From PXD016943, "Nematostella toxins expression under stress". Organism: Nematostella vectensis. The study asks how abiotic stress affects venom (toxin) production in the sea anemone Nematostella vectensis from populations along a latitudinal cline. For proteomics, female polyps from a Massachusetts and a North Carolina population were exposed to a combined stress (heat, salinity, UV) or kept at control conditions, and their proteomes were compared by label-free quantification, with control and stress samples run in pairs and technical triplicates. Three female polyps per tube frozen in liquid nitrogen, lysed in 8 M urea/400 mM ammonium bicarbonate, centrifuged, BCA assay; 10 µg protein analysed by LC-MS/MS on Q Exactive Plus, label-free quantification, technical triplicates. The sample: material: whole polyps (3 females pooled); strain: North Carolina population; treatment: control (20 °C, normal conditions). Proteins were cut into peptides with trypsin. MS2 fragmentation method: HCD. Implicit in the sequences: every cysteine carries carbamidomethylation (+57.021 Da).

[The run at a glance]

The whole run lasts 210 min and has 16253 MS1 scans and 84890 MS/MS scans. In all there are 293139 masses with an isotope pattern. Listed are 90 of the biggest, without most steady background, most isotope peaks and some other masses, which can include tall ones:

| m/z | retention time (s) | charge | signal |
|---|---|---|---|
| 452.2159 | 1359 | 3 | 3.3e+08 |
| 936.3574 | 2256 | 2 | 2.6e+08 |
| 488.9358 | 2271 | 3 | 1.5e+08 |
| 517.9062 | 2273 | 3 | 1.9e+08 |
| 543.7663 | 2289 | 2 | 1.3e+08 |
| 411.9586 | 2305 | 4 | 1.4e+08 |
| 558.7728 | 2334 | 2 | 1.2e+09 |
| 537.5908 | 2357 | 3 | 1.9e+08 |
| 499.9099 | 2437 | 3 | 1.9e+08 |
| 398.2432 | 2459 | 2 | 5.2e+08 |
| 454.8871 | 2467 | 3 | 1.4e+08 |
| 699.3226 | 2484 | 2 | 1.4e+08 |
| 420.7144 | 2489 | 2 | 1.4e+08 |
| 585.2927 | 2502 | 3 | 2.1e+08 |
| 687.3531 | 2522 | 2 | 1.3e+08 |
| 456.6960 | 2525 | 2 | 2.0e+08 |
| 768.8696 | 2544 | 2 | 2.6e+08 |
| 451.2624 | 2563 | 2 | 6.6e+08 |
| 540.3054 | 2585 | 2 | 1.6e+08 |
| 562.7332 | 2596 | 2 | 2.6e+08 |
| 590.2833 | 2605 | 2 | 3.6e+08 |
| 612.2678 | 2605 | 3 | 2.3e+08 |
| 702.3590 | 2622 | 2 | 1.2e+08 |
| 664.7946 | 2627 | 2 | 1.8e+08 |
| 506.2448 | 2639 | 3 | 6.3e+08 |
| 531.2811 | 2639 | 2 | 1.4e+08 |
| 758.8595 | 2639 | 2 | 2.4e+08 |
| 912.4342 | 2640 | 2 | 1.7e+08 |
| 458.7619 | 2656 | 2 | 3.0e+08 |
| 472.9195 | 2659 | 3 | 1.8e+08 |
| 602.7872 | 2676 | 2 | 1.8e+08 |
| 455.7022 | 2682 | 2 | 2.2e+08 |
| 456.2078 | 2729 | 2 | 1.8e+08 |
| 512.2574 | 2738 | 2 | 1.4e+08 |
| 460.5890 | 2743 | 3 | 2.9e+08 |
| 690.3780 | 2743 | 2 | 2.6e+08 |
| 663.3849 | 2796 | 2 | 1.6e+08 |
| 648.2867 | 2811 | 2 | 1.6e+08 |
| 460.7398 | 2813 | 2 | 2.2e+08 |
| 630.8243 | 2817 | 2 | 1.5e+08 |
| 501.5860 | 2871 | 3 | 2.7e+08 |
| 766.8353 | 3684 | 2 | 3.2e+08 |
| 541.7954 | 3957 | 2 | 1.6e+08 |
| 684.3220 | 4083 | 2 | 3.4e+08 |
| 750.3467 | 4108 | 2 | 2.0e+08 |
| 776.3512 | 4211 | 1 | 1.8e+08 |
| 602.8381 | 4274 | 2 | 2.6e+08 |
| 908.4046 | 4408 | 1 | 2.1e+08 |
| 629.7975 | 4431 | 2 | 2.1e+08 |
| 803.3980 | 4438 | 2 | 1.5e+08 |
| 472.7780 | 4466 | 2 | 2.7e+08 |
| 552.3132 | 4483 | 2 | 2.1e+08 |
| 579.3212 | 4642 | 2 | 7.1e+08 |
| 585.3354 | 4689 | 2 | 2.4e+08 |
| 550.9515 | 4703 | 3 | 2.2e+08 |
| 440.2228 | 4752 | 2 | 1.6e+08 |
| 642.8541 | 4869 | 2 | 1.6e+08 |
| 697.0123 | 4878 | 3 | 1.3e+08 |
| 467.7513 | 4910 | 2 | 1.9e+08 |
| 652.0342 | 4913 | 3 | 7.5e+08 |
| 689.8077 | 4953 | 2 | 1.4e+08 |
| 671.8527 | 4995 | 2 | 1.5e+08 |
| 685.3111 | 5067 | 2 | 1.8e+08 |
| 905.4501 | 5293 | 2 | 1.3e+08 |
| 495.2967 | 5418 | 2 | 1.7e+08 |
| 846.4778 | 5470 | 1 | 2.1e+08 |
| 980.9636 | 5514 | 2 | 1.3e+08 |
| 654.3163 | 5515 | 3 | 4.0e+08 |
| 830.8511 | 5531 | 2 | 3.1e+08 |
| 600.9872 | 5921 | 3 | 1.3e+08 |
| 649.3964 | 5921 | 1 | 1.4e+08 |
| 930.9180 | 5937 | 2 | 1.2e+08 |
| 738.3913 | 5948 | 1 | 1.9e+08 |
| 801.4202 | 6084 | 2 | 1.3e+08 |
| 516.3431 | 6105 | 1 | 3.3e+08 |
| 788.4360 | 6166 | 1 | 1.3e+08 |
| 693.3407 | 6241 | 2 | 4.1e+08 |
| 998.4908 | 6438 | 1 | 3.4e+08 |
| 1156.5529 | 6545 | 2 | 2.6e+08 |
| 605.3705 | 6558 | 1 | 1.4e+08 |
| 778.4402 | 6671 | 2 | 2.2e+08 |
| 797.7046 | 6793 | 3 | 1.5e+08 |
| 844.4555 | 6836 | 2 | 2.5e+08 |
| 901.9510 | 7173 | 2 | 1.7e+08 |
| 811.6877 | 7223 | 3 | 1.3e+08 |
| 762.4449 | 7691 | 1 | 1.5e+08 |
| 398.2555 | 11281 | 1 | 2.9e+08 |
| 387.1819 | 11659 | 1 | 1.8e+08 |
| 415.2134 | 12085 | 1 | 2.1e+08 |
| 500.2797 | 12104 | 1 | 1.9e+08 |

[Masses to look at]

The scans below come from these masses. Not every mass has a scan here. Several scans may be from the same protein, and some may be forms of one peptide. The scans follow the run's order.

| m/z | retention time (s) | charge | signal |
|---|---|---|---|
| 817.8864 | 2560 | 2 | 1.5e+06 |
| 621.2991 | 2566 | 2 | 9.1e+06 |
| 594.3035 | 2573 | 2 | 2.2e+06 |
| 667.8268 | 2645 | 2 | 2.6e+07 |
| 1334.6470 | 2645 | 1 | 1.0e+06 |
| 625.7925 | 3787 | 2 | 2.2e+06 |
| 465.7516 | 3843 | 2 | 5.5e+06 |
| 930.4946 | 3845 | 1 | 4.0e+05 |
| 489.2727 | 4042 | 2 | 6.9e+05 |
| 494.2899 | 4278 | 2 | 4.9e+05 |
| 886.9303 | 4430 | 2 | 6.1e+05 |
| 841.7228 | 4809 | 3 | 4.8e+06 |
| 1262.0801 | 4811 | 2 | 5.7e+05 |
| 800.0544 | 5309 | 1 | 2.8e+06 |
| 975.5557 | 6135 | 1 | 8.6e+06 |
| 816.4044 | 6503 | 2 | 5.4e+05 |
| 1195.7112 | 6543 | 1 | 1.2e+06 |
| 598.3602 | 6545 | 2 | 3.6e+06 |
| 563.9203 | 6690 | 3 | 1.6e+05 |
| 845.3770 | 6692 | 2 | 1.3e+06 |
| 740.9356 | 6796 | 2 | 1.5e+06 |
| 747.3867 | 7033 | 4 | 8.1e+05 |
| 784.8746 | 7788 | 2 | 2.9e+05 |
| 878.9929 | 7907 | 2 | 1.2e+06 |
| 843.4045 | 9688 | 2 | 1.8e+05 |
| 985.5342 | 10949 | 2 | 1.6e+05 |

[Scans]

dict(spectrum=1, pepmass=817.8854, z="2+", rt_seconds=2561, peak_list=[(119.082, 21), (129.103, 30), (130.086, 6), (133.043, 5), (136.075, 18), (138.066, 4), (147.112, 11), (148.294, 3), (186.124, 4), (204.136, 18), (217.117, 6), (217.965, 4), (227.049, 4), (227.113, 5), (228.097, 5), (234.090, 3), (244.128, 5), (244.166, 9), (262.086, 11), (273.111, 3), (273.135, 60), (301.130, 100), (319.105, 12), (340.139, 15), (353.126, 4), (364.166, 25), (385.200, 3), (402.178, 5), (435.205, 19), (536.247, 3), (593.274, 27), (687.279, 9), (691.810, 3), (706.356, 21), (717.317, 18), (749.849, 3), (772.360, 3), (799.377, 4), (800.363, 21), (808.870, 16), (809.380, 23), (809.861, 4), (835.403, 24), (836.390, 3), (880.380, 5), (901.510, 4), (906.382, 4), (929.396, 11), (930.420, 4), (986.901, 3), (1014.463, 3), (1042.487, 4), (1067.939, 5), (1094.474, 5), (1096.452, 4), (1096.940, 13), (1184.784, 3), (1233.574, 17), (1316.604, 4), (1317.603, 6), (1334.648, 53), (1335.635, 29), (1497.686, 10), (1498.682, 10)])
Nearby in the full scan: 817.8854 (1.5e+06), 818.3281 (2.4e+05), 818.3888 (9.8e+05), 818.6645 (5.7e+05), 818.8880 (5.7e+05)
Proposed peptide: HYTGNNIELGTACGK - 99%
Protein: Large ribosomal subunit protein eL30 (NEMVEDRAFT_v1g180772, A7RQD8)
What each peak is: 129.103 (y1-H2O), 130.086 (y1-NH3), 133.043 (Imm-C(cam)), 136.075 (Imm-Y), 147.112 (y1), 186.124 (y2-H2O), 204.136 (y2), 273.135 (a2), 301.130 (b2), 364.166 (y3), 402.178 (b3), 435.205 (y4), 536.247 (y5), 593.274 (y6), 687.279 (b6), 706.356 (y7), 800.363 (b7), 808.870 (precursor-H2O(2+)), 809.380 (precursor-NH3(2+)), 835.403 (y8), 929.396 (b8), 1042.487 (b9), 1233.574 (y12), 1316.604 (y13-H2O), 1317.603 (y13-NH3), 1334.648 (y13), 1497.686 (y14), 1498.682 (y14 13C)

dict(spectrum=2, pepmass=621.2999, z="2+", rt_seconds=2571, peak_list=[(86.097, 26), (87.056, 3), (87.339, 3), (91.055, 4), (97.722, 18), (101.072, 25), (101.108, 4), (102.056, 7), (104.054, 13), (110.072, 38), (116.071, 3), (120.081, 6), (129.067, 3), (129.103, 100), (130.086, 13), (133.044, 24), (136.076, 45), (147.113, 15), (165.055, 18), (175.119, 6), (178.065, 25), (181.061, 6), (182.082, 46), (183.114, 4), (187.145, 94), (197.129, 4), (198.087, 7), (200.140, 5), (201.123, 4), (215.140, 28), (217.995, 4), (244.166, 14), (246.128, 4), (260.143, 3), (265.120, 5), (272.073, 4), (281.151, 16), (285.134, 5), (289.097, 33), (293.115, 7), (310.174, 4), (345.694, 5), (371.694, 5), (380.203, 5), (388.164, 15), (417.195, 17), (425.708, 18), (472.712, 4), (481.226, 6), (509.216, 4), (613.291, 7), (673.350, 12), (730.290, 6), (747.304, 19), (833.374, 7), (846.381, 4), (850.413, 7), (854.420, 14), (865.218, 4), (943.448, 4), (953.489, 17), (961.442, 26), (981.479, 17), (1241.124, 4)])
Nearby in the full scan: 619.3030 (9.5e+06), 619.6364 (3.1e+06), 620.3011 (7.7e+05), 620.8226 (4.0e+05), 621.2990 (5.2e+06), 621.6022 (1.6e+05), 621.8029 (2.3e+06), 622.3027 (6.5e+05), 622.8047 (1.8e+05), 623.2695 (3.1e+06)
Proposed peptide: CQVLQSESYK - 60%
Protein: Zinc finger protein 330 homolog (NEMVEDRAFT_v1g42858, A7T2Q2), if the peptide is right
What each peak is: 86.097 (Imm-L/I), 101.072 (Imm-Q), 101.108 (Imm-K), 102.056 (Imm-E), 129.103 (y1-H2O), 130.086 (y1-NH3), 133.044 (a1), 136.076 (Imm-Y), 147.113 (y1), 272.073 (b2-NH3), 289.097 (b2), 310.174 (y2), 388.164 (b3), 509.216 (y4-NH3), 613.291 (y5), 854.420 (y7), 953.489 (y8)

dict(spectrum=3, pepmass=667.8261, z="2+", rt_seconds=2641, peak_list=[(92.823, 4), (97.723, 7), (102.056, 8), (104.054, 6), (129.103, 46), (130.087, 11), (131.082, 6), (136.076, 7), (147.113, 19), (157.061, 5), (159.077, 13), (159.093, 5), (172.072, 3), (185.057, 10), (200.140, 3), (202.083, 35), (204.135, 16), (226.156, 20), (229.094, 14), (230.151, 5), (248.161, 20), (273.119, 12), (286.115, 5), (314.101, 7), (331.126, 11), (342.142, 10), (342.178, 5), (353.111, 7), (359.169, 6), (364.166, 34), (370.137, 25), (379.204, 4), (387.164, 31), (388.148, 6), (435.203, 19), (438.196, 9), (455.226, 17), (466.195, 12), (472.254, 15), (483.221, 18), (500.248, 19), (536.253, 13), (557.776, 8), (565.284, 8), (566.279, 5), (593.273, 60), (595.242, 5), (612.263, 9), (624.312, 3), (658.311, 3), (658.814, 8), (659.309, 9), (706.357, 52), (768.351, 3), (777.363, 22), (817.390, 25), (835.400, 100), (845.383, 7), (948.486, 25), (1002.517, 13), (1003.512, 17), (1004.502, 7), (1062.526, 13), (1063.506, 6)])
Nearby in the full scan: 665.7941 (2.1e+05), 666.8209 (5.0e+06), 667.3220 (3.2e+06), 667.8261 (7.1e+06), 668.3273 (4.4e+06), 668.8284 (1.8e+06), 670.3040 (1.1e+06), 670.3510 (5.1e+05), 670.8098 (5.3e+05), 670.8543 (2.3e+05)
Compared with scan 1, the neutral mass is about 300.12 Da lighter. The peaks in common include that scan's y1, y2, y3, y4, y5, y6, y7 and y8. Shifted by that mass: scan 1's b6 to 387.164 (b4 here), b7 to 500.248 (b5 here).
Proposed peptide: TGNNIELGTACGK - 99%
Protein: Large ribosomal subunit protein eL30 (NEMVEDRAFT_v1g180772, A7RQD8)
What each peak is: 102.056 (Imm-E), 129.103 (y1-H2O), 130.087 (y1-NH3), 131.082 (a2), 147.113 (y1), 159.077 (b2), 172.072 (int(GN)), 204.135 (y2), 229.094 (int(NN)), 273.119 (b3), 286.115 (int(GNN)), 342.178 (int(NNI)), 359.169 (a4), 364.166 (y3), 370.137 (b4-NH3), 387.164 (b4), 435.203 (y4), 472.254 (a5), 483.221 (b5-NH3), 500.248 (b5), 536.253 (y5), 593.273 (y6), 612.263 (b6-NH3), 658.814 (precursor-H2O(2+)), 659.309 (precursor-NH3(2+)), 706.357 (y7), 817.390 (y8-H2O), 835.400 (y8), 948.486 (y9), 1062.526 (y10)

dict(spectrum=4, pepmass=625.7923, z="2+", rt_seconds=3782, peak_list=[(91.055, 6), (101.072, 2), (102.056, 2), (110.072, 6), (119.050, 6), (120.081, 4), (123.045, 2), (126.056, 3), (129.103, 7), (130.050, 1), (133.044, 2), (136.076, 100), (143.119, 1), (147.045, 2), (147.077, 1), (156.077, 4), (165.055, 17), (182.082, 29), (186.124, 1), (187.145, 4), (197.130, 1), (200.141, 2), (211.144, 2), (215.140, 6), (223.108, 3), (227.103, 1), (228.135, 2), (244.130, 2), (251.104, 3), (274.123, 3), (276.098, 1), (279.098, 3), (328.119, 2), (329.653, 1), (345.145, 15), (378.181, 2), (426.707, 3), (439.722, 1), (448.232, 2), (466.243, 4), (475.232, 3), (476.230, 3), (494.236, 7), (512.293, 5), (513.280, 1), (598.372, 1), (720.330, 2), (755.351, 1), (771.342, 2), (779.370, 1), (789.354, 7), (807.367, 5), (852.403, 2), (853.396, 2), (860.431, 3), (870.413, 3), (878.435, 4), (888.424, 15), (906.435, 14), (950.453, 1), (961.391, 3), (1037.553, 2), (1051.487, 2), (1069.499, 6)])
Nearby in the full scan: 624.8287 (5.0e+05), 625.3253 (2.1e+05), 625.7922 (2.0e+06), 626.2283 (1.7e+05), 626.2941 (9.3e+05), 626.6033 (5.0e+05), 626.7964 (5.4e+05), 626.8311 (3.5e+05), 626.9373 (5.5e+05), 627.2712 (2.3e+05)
Proposed peptide: EINHPESVYY - 99%
Protein: deoxyhypusine synthase (NEMVEDRAFT_v1g172583, A7SNR4)
What each peak is: 102.056 (a1), 110.072 (Imm-H), 136.076 (Imm-Y), 182.082 (y1), 200.141 (int(IN-CO)), 215.140 (a2), 227.103 (int(PE)), 228.135 (int(IN)), 345.145 (y2), 466.243 (a4), 476.230 (b4-H2O), 494.236 (b4), 720.330 (b6), 779.370 (a7), 789.354 (b7-H2O), 807.367 (b7), 878.435 (a8), 888.424 (b8-H2O), 906.435 (b8), 1051.487 (b9-H2O), 1069.499 (b9)

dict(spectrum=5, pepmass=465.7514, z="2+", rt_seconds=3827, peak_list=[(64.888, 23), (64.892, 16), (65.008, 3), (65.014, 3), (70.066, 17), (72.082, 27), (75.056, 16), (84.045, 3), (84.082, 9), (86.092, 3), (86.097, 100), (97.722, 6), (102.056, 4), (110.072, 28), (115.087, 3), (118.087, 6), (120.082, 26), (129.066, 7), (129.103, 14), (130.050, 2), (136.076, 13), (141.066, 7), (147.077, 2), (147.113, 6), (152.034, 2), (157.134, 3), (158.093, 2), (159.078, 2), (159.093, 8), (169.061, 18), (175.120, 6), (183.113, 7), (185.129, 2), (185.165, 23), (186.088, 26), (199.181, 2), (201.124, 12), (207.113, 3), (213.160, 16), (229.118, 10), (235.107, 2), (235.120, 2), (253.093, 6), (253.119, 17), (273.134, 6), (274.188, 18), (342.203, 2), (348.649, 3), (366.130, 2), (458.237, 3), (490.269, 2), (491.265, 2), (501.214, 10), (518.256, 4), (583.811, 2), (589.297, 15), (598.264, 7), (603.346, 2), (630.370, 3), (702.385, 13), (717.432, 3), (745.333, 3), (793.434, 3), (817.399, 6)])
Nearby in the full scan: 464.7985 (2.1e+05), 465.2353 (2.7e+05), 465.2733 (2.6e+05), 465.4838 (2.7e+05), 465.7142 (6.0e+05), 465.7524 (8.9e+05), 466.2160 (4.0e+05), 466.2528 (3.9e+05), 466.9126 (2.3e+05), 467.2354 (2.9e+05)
Proposed peptide: LDIAEDVR - 99%
Protein: deoxyhypusine synthase (NEMVEDRAFT_v1g172583, A7SNR4)
What each peak is: 72.082 (Imm-V), 84.045 (Imm-E-H2O), 86.097 (Imm-L/I), 102.056 (Imm-E), 158.093 (y1-NH3), 175.120 (y1), 201.124 (a2), 229.118 (b2), 274.188 (y2), 342.203 (b3), 518.256 (y4), 589.297 (y5), 702.385 (y6), 817.399 (y7)

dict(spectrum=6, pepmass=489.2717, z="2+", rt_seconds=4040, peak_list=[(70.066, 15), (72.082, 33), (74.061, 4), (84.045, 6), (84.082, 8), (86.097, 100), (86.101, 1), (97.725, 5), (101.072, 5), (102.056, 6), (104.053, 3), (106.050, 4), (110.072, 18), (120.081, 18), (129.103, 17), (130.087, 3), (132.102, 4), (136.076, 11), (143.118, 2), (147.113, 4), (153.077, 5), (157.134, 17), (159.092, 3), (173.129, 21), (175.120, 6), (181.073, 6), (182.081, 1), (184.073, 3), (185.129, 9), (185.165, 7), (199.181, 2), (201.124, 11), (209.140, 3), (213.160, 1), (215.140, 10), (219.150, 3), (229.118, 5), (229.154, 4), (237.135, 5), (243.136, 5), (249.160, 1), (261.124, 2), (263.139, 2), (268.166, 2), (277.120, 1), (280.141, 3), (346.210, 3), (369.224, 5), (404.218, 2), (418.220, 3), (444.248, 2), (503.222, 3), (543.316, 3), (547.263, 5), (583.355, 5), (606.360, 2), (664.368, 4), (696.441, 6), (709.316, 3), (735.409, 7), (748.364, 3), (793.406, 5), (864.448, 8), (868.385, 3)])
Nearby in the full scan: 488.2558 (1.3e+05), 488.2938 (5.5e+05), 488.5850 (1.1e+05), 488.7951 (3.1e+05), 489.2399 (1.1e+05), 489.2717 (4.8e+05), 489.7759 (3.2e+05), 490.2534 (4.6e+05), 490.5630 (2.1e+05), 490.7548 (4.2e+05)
Proposed peptide: LEEFLQAK - 75%
Protein: Choline kinase alpha (NEMVEDRAFT_v1g146139, A7T4Z3), if the peptide is right
What each peak is: 84.045 (Imm-E-H2O), 84.082 (Imm-K-NH3), 86.097 (Imm-L/I), 101.072 (Imm-Q), 102.056 (Imm-E), 120.081 (Imm-F), 129.103 (y1-H2O), 130.087 (y1-NH3), 147.113 (y1), 201.124 (y2-NH3), 215.140 (a2), 243.136 (b2), 346.210 (y3), 606.360 (y5), 735.409 (y6), 864.448 (y7)

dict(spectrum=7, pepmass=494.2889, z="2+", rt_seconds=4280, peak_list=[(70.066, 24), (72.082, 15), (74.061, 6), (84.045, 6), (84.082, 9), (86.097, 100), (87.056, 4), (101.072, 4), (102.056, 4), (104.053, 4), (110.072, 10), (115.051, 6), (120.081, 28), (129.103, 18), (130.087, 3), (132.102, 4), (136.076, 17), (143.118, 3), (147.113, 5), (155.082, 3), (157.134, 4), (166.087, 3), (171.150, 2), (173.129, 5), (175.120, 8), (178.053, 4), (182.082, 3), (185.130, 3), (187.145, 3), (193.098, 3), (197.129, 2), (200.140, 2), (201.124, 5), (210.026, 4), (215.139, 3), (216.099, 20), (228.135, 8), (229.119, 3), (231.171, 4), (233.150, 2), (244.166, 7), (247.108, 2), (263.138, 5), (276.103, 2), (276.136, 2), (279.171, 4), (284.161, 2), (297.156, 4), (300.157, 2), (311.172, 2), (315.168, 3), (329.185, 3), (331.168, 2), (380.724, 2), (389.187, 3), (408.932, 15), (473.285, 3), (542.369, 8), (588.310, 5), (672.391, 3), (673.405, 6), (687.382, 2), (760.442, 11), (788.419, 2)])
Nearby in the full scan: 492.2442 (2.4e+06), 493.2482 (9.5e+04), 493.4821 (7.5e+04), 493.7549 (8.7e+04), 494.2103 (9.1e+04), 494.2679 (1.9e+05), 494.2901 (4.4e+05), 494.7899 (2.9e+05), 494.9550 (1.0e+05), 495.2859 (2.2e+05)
Proposed peptide: [+43.0058]-ALSMGLKPK - 85%
Protein: Trifunctional enzyme subunit beta, mitochondrial (NEMVEDRAFT_v1g120584, A7SJI9)
What each peak is: 70.066 (Imm-P), 84.082 (Imm-K-NH3), 86.097 (Imm-L/I), 87.056 (a1), 104.053 (Imm-M), 115.051 (b1), 129.103 (y1-H2O), 130.087 (y1-NH3), 147.113 (y1), 173.129 (int(LS-CO)), 200.140 (a2), 201.124 (int(LS)), 228.135 (b2), 244.166 (y2), 276.103 (int(SMG)), 297.156 (b3-H2O), 315.168 (b3), 380.724 (y7(2+)), 389.187 (int(LSMG)), 542.369 (y5), 673.405 (y6), 760.442 (y7)

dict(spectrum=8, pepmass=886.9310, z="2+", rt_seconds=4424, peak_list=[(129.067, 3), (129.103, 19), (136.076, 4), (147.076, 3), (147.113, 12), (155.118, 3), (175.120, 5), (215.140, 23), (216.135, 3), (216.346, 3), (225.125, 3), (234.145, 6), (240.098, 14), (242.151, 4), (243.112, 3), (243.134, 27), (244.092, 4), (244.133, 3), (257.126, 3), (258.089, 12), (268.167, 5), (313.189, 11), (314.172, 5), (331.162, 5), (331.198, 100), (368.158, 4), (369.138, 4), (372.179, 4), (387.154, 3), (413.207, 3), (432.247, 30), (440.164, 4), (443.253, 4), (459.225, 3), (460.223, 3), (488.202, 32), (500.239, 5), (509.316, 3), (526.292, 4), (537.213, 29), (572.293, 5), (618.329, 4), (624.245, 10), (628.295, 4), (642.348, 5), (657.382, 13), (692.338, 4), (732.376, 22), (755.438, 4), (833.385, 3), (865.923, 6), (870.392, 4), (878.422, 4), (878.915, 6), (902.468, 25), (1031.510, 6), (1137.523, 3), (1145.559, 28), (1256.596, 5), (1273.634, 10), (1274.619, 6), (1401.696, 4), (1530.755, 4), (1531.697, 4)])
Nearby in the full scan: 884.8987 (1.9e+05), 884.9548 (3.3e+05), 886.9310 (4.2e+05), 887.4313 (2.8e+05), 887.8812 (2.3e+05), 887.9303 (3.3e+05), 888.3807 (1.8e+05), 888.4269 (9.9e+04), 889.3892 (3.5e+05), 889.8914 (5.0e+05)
Proposed peptide: LEEQQNEGINWTPSK - 99%
Protein: deoxyhypusine synthase (NEMVEDRAFT_v1g172583, A7SNR4)
What each peak is: 129.103 (y1-H2O), 147.113 (y1), 215.140 (a2), 216.135 (y2-H2O), 225.125 (b2-H2O), 234.145 (y2), 243.134 (b2), 244.092 (int(NE)), 257.126 (int(QQ)), 313.189 (y3-H2O), 314.172 (y3-NH3), 331.198 (y3), 372.179 (b3), 387.154 (int(EEQ)), 432.247 (y4), 500.239 (b4), 618.329 (y5), 628.295 (b5), 692.338 (y12-H2O(2+)), 732.376 (y6), 878.422 (precursor-NH3(2+)), 902.468 (y8), 1031.510 (y9), 1137.523 (b10-H2O), 1145.559 (y10), 1256.596 (y11-NH3), 1273.634 (y11), 1401.696 (y12)

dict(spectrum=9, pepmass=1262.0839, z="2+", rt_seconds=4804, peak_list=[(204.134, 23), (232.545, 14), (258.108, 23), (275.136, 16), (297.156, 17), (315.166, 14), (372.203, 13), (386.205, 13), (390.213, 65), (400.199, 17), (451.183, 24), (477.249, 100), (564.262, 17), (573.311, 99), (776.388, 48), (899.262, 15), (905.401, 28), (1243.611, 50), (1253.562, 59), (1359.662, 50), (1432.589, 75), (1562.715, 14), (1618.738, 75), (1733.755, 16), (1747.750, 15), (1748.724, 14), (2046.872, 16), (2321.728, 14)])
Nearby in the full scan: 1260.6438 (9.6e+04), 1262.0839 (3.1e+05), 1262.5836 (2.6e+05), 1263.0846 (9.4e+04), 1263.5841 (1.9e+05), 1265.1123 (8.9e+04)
Proposed peptide: VNTAQEFDGSDSGARPDEAVSWGK - 90%
Protein: deoxyhypusine synthase (NEMVEDRAFT_v1g172583, A7SNR4)
What each peak is: 204.134 (y2), 258.108 (int(QE)), 297.156 (b3-H2O), 315.166 (b3), 372.203 (y3-H2O), 386.205 (b4), 390.213 (y3), 477.249 (y4), 776.388 (y7), 905.401 (b8), 1253.562 (precursor-NH3(2+)), 1359.662 (y13), 1618.738 (y16), 1733.755 (y17), 1747.750 (b17), 2046.872 (b20)

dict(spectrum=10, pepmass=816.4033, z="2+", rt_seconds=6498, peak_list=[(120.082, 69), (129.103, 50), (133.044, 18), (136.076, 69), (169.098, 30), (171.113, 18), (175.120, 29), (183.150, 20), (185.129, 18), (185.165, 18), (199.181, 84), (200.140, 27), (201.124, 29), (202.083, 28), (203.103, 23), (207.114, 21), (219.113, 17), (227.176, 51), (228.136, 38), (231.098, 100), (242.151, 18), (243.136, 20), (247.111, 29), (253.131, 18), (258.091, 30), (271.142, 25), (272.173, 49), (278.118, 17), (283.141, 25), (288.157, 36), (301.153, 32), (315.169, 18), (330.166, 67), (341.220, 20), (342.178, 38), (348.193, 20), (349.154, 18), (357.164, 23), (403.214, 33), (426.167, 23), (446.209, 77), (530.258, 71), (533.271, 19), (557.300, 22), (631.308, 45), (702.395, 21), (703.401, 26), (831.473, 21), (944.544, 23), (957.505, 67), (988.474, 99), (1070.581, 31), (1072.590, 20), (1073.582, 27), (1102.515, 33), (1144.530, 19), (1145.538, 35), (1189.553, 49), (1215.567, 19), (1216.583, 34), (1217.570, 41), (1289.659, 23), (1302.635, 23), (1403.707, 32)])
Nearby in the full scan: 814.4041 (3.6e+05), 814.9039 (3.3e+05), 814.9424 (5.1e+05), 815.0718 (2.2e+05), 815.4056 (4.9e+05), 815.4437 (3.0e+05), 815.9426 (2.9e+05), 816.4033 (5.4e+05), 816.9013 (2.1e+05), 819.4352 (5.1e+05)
Proposed peptide: TEVLSNPFDDIEPR - 99%
Protein: Spliceosome-associated protein CWC27 homolog (NEMVEDRAFT_v1g90224, A7RQN6)
What each peak is: 120.082 (Imm-F), 175.120 (y1), 203.103 (a2), 231.098 (b2), 272.173 (y2), 315.169 (int(LSN)), 330.166 (b3), 988.474 (y8), 1102.515 (y9), 1189.553 (y10), 1302.635 (y11)

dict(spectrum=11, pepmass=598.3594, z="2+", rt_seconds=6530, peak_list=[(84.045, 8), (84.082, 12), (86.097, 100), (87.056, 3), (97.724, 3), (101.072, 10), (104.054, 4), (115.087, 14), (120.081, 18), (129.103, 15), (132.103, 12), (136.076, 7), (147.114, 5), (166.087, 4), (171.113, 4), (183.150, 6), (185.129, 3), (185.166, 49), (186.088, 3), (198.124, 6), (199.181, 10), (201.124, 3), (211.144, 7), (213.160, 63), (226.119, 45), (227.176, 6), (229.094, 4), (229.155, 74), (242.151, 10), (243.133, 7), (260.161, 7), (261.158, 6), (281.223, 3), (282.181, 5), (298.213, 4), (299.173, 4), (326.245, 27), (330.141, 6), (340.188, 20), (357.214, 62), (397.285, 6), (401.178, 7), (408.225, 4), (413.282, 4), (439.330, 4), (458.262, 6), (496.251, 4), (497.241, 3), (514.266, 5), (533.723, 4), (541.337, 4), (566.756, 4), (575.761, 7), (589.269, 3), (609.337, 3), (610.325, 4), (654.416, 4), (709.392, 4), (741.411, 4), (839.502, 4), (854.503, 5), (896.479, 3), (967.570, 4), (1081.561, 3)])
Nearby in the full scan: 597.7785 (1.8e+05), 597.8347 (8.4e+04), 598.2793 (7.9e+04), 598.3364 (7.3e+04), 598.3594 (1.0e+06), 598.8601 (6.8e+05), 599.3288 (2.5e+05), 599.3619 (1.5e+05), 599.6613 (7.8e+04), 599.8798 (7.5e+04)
Proposed peptide: LVIIANNTPQL - 99%
Protein: Large ribosomal subunit protein eL30 (NEMVEDRAFT_v1g180772, A7RQD8)
What each peak is: 84.045 (Imm-Q-NH3), 86.097 (Imm-L/I), 87.056 (Imm-N), 101.072 (Imm-Q), 132.103 (y1), 185.129 (int(IA)), 185.166 (a2), 186.088 (int(AN)), 198.124 (int(PQ-CO)), 199.181 (int(II-CO)), 213.160 (b2), 226.119 (int(PQ)), 227.176 (int(II)), 229.094 (int(NN)), 242.151 (y2-H2O), 243.133 (y2-NH3), 260.161 (y2), 298.213 (int(IIA)), 299.173 (int(IAN)), 326.245 (b3), 330.141 (int(NNT)), 340.188 (y3-NH3), 357.214 (y3), 397.285 (int(VIIA)), 401.178 (int(ANNT)), 439.330 (b4), 458.262 (y4), 839.502 (b8)

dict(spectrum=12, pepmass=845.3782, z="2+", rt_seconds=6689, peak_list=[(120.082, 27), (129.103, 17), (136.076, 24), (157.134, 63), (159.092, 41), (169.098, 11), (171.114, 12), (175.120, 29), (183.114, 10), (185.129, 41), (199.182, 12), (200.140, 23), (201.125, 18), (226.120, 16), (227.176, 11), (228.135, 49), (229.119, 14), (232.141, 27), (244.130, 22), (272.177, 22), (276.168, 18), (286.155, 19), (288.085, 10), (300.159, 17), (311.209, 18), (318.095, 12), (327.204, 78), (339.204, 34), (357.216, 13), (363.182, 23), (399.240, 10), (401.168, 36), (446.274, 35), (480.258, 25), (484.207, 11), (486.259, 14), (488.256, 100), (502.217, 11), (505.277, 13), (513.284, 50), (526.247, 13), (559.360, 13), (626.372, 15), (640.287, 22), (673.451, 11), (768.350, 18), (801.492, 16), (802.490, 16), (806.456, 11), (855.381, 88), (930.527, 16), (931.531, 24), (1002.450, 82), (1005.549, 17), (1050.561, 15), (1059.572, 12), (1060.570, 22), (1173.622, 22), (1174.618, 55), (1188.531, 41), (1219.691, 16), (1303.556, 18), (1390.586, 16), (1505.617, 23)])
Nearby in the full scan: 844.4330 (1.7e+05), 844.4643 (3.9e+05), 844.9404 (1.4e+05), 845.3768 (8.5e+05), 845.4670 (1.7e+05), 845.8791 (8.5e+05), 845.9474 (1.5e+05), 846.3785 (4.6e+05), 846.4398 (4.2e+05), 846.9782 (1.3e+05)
Proposed peptide: ALDSDWFSQNYMGR - 99%
Protein: Trifunctional enzyme subunit beta, mitochondrial (NEMVEDRAFT_v1g120584, A7SJI9)
What each peak is: 120.082 (Imm-F), 136.076 (Imm-Y), 157.134 (a2), 159.092 (Imm-W), 175.120 (y1), 185.129 (b2), 232.141 (y2), 300.159 (b3), 318.095 (int(DSD)), 363.182 (y3), 484.207 (b5-H2O), 502.217 (b5), 526.247 (y4), 640.287 (y5), 768.350 (y6), 855.381 (y7), 1002.450 (y8), 1188.531 (y9), 1303.556 (y10), 1390.586 (y11), 1505.617 (y12)

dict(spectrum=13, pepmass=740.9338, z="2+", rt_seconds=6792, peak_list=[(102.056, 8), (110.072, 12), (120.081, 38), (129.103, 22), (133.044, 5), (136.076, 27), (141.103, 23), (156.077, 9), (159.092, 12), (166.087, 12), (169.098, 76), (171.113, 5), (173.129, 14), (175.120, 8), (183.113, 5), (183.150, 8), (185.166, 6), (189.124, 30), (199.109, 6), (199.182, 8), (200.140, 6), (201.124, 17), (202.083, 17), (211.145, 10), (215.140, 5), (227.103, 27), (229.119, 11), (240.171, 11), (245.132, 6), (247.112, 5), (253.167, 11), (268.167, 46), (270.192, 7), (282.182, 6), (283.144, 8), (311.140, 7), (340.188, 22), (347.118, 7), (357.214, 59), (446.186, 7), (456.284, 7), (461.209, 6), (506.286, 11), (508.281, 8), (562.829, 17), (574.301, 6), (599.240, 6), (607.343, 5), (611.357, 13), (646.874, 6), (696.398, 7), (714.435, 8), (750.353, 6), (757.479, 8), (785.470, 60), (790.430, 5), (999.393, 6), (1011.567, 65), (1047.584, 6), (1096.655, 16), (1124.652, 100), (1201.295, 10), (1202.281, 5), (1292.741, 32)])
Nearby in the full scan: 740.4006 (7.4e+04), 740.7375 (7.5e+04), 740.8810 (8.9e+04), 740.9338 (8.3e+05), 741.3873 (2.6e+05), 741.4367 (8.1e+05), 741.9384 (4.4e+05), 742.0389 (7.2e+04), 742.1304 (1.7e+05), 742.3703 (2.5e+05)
Proposed peptide: LRPSFLAPELPAVA - 99%
Protein: Trifunctional enzyme subunit beta, mitochondrial (NEMVEDRAFT_v1g120584, A7SJI9)
What each peak is: 102.056 (Imm-E), 120.081 (Imm-F), 141.103 (int(AP-CO)), 169.098 (int(AP)), 171.113 (y2-H2O), 183.150 (int(LP-CO)), 189.124 (y2), 199.109 (int(PE-CO)), 211.145 (int(LP)), 227.103 (int(PE)), 253.167 (b2-NH3), 268.167 (int(PAV)), 270.192 (b2), 282.182 (int(LAP)), 340.188 (int(PEL)), 357.214 (y4), 506.286 (b9(2+)), 508.281 (int(PELPA)), 562.829 (b10(2+)), 611.357 (b11(2+)), 646.874 (b12(2+)), 696.398 (y7), 714.435 (b6), 757.479 (a7), 785.470 (b7), 1011.567 (b9), 1096.655 (a10), 1124.652 (b10), 1292.741 (b12)

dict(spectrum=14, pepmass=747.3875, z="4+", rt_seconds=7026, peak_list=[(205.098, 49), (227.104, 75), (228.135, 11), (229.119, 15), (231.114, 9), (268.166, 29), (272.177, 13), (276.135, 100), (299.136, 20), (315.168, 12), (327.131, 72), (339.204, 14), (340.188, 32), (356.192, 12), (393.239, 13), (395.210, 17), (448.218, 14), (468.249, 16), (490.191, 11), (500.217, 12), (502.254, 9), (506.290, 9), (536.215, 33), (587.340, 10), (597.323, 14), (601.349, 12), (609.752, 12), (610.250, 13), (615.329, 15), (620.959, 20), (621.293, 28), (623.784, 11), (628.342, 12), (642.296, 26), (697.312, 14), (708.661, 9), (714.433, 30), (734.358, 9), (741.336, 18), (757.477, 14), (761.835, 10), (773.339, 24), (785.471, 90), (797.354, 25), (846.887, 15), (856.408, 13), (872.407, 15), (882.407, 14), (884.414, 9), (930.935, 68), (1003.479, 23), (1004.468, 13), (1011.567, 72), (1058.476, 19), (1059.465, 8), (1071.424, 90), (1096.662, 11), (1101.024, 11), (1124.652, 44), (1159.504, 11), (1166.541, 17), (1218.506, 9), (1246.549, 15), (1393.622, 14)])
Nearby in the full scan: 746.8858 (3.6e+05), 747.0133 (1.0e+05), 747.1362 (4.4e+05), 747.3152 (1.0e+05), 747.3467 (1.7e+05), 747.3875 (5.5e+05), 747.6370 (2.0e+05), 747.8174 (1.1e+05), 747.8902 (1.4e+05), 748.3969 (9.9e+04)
Proposed peptide: LRPSFLAPELPAVAEFSTGEVMGHSADR picked at isotope +2 - 99%
Protein: Trifunctional enzyme subunit beta, mitochondrial (NEMVEDRAFT_v1g120584, A7SJI9)
What each peak is: 268.166 (int(PAV)), 339.204 (int(PAVA)), 340.188 (int(PEL)), 393.239 (b7(2+)), 448.218 (y4), 468.249 (int(PAVAE)), 506.290 (b9(2+)), 601.349 (b5), 620.959 (y18(3+)), 621.293 (y18(3+) 13C), 623.784 (y12(2+)), 642.296 (y6), 697.312 (y13(2+)), 714.433 (b6), 757.477 (a7), 761.835 (y14(2+)), 773.339 (y7), 785.471 (b7), 797.354 (y15(2+)), 846.887 (y16(2+)), 872.407 (y8), 882.407 (y17(2+)), 930.935 (y18(2+)), 1011.567 (b9), 1058.476 (y10), 1096.662 (a10), 1124.652 (b10), 1246.549 (y12), 1393.622 (y13)

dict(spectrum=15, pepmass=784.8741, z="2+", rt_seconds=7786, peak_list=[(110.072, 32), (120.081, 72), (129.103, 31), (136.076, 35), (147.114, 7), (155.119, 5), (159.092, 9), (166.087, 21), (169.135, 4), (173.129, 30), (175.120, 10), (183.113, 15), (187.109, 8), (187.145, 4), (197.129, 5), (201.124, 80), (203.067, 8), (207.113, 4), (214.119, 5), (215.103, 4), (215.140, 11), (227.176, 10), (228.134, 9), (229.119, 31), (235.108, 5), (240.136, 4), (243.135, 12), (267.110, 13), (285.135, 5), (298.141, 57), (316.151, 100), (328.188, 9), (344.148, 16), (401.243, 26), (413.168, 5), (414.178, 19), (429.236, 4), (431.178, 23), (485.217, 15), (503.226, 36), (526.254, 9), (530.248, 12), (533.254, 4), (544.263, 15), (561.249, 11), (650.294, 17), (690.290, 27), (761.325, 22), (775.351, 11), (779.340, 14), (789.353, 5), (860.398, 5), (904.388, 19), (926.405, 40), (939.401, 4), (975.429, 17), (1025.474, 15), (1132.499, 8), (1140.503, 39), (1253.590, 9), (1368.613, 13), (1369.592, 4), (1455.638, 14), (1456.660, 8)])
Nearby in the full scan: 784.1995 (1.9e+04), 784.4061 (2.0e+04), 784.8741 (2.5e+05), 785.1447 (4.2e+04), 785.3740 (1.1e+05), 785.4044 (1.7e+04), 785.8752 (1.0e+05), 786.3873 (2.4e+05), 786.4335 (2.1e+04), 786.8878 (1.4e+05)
Proposed peptide: LSDIDVFEFHEAF - 99%
Protein: Trifunctional enzyme subunit beta, mitochondrial (NEMVEDRAFT_v1g120584, A7SJI9)
What each peak is: 110.072 (Imm-H), 120.081 (Imm-F), 166.087 (y1), 173.129 (a2), 183.113 (b2-H2O), 187.109 (int(DV-CO)), 201.124 (b2), 203.067 (int(SD)), 215.103 (int(DV)), 229.119 (int(DI)), 267.110 (int(HE)), 285.135 (int(FH)), 298.141 (b3-H2O), 316.151 (b3), 328.188 (int(IDV)), 344.148 (int(DID)), 401.243 (a4), 414.178 (int(EFH)), 429.236 (b4), 431.178 (int(SDID)), 485.217 (y4-H2O), 503.226 (y4), 526.254 (b5-H2O), 544.263 (b5), 561.249 (int(FEFH)), 650.294 (y5), 761.325 (y6-H2O), 779.340 (y6), 926.405 (y7), 1025.474 (y8), 1140.503 (y9), 1253.590 (y10), 1368.613 (y11), 1455.638 (y12)

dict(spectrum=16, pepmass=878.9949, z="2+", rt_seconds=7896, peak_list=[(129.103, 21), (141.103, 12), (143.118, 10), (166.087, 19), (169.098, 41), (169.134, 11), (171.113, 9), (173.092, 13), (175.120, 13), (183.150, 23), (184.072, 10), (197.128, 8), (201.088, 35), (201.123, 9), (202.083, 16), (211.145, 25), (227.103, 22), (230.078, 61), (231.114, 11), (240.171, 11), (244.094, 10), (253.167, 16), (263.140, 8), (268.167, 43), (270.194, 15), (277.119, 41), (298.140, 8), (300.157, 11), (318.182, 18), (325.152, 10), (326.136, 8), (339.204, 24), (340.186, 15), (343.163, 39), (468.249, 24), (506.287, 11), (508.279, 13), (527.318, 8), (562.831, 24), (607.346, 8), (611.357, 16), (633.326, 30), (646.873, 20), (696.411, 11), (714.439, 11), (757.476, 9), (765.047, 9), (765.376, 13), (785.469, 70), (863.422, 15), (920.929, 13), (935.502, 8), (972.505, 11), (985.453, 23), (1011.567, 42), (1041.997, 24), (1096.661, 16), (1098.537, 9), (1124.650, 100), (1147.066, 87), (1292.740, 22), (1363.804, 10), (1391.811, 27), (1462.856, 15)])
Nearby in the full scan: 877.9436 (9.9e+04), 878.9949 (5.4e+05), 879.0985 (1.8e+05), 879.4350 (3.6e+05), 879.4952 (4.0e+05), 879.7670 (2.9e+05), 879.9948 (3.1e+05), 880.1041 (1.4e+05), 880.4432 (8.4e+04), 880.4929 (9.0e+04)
Against scan 13, the neutral mass is about 276.12 Da heavier. Shared peaks include scan 13's b7, b9, b9(2+), b10, b10(2+), b11(2+), b12 and b12(2+). Shifted by that mass: scan 13's y4 to 633.326 (y6 here), y7 to 972.505 (y9 here).
Proposed peptide: LRPSFLAPELPAVAEF - 99%
Protein: Trifunctional enzyme subunit beta, mitochondrial (NEMVEDRAFT_v1g120584, A7SJI9)
What each peak is: 166.087 (y1), 253.167 (b2-NH3), 268.167 (int(PAV)), 270.194 (b2), 277.119 (y2-H2O), 298.140 (int(APE)), 300.157 (int(VAE)), 339.204 (int(PAVA)), 340.186 (int(PEL)), 468.249 (int(PAVAE)), 506.287 (b9(2+)), 508.279 (int(PELPA)), 562.831 (b10(2+)), 607.346 (int(PELPAV)), 611.357 (b11(2+)), 633.326 (y6), 646.873 (b12(2+)), 696.411 (b13(2+)), 714.439 (b6), 757.476 (a7), 785.469 (b7), 972.505 (y9), 1011.567 (b9), 1096.661 (a10), 1124.650 (b10), 1292.740 (b12), 1391.811 (b13), 1462.856 (b14)

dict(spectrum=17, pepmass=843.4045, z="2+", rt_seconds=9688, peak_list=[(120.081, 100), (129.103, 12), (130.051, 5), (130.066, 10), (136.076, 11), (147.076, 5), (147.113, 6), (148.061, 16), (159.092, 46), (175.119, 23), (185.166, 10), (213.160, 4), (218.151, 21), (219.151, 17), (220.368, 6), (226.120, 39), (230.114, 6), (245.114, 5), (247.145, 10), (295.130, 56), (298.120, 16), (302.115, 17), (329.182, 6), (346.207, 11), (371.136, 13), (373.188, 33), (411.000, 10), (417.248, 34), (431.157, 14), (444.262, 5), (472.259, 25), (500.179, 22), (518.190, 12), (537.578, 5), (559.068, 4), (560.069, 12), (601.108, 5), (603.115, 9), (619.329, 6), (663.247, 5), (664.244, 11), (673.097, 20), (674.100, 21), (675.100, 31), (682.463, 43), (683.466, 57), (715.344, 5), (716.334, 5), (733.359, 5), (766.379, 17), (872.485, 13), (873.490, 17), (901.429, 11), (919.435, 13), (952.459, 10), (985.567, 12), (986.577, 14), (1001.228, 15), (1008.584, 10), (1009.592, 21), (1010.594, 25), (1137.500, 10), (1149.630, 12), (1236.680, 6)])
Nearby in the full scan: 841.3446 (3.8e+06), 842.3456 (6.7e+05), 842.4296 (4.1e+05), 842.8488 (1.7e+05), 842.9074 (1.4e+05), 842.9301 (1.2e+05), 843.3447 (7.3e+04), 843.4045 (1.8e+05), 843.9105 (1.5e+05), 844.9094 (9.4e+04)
Proposed peptide: no reliable match

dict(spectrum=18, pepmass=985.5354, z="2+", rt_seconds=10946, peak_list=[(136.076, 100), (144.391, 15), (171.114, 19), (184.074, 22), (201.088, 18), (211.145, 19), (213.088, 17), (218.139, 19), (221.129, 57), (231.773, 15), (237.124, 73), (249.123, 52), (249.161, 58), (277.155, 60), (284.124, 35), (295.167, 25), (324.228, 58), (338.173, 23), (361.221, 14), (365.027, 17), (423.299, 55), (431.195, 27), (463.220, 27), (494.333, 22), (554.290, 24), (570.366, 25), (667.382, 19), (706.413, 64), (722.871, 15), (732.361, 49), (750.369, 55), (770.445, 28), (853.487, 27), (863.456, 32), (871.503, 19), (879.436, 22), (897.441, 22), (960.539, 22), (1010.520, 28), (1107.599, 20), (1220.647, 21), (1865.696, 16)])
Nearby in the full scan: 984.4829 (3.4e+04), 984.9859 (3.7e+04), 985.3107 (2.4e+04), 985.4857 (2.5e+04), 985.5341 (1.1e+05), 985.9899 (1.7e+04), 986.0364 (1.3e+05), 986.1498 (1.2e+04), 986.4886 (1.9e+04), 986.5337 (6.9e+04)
Proposed peptide: IYGESSLIFPLLVAETFA - 90%
Protein: deoxyhypusine synthase (NEMVEDRAFT_v1g172583, A7SNR4)
What each peak is: 136.076 (Imm-Y), 171.114 (int(VA)), 201.088 (int(AE)), 211.145 (int(PL)), 221.129 (int(TF-CO)), 237.124 (y2), 249.123 (int(TF)), 249.161 (a2), 277.155 (b2), 324.228 (int(PLL)), 338.173 (y3), 423.299 (int(PLLV)), 463.220 (b4), 494.333 (int(PLLVA)), 732.361 (b7-H2O), 750.369 (b7), 863.456 (b8), 960.539 (y9), 1010.520 (b9), 1107.599 (y10), 1220.647 (b11)

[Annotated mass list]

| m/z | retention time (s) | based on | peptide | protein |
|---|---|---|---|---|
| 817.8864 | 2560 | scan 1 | HYTGNNIELGTACGK | Large ribosomal subunit protein eL30 (A7RQD8) |
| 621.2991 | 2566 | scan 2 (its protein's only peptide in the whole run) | CQVLQSESYK (uncertain) | Zinc finger protein 330 homolog (A7T2Q2), if the peptide is right (rests on one peptide) |
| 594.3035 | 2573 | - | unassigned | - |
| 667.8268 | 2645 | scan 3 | TGNNIELGTACGK | Large ribosomal subunit protein eL30 (A7RQD8) |
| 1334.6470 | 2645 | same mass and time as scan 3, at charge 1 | TGNNIELGTACGK | Large ribosomal subunit protein eL30 (A7RQD8) |
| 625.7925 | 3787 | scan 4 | EINHPESVYY | deoxyhypusine synthase (A7SNR4) |
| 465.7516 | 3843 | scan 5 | LDIAEDVR | deoxyhypusine synthase (A7SNR4) |
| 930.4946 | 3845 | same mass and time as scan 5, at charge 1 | LDIAEDVR | deoxyhypusine synthase (A7SNR4) |
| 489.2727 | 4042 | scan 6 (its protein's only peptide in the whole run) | LEEFLQAK (uncertain) | Choline kinase alpha (A7T4Z3), if the peptide is right (rests on one peptide) |
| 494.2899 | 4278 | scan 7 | [+43.0058]-ALSMGLKPK | Trifunctional enzyme subunit beta, mitochondrial (A7SJI9) |
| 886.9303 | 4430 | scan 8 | LEEQQNEGINWTPSK | deoxyhypusine synthase (A7SNR4) |
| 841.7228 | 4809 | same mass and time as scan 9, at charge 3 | VNTAQEFDGSDSGARPDEAVSWGK | deoxyhypusine synthase (A7SNR4) |
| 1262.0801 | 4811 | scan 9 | VNTAQEFDGSDSGARPDEAVSWGK | deoxyhypusine synthase (A7SNR4) |
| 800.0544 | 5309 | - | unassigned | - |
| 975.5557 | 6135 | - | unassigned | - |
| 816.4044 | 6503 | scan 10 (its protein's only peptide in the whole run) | TEVLSNPFDDIEPR | Spliceosome-associated protein CWC27 homolog (A7RQN6) (rests on one peptide) |
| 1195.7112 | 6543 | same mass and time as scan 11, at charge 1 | LVIIANNTPQL | Large ribosomal subunit protein eL30 (A7RQD8) |
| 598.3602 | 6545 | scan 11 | LVIIANNTPQL | Large ribosomal subunit protein eL30 (A7RQD8) |
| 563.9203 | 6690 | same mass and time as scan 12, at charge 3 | ALDSDWFSQNYMGR | Trifunctional enzyme subunit beta, mitochondrial (A7SJI9) |
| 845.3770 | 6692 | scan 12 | ALDSDWFSQNYMGR | Trifunctional enzyme subunit beta, mitochondrial (A7SJI9) |
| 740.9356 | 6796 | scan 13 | LRPSFLAPELPAVA | Trifunctional enzyme subunit beta, mitochondrial (A7SJI9) |
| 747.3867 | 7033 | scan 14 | LRPSFLAPELPAVAEFSTGEVMGHSADR picked at isotope +2 | Trifunctional enzyme subunit beta, mitochondrial (A7SJI9) |
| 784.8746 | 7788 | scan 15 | LSDIDVFEFHEAF | Trifunctional enzyme subunit beta, mitochondrial (A7SJI9) |
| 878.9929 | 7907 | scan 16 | LRPSFLAPELPAVAEF | Trifunctional enzyme subunit beta, mitochondrial (A7SJI9) |
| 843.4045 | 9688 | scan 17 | unassigned | - |
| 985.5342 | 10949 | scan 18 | IYGESSLIFPLLVAETFA | deoxyhypusine synthase (A7SNR4) |

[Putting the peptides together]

- Scans 1, 3 and 11: 3 peptides of Large ribosomal subunit protein eL30 (NEMVEDRAFT_v1g180772, A7RQD8). These scans cover residues 45-55 and 73-87 of its 118 residues.
- Scans 4, 5, 8, 9 and 18: 5 peptides of deoxyhypusine synthase (NEMVEDRAFT_v1g172583, A7SNR4). These scans cover residues 191-205, 213-222, 257-264, 306-329 and 339-356 of its 366 residues.
- Scans 7, 12, 13, 14, 15 and 16: 6 peptides of Trifunctional enzyme subunit beta, mitochondrial (NEMVEDRAFT_v1g120584, A7SJI9). These scans cover residues 164-191, 289-297, 333-345 and 355-368 of its 437 residues.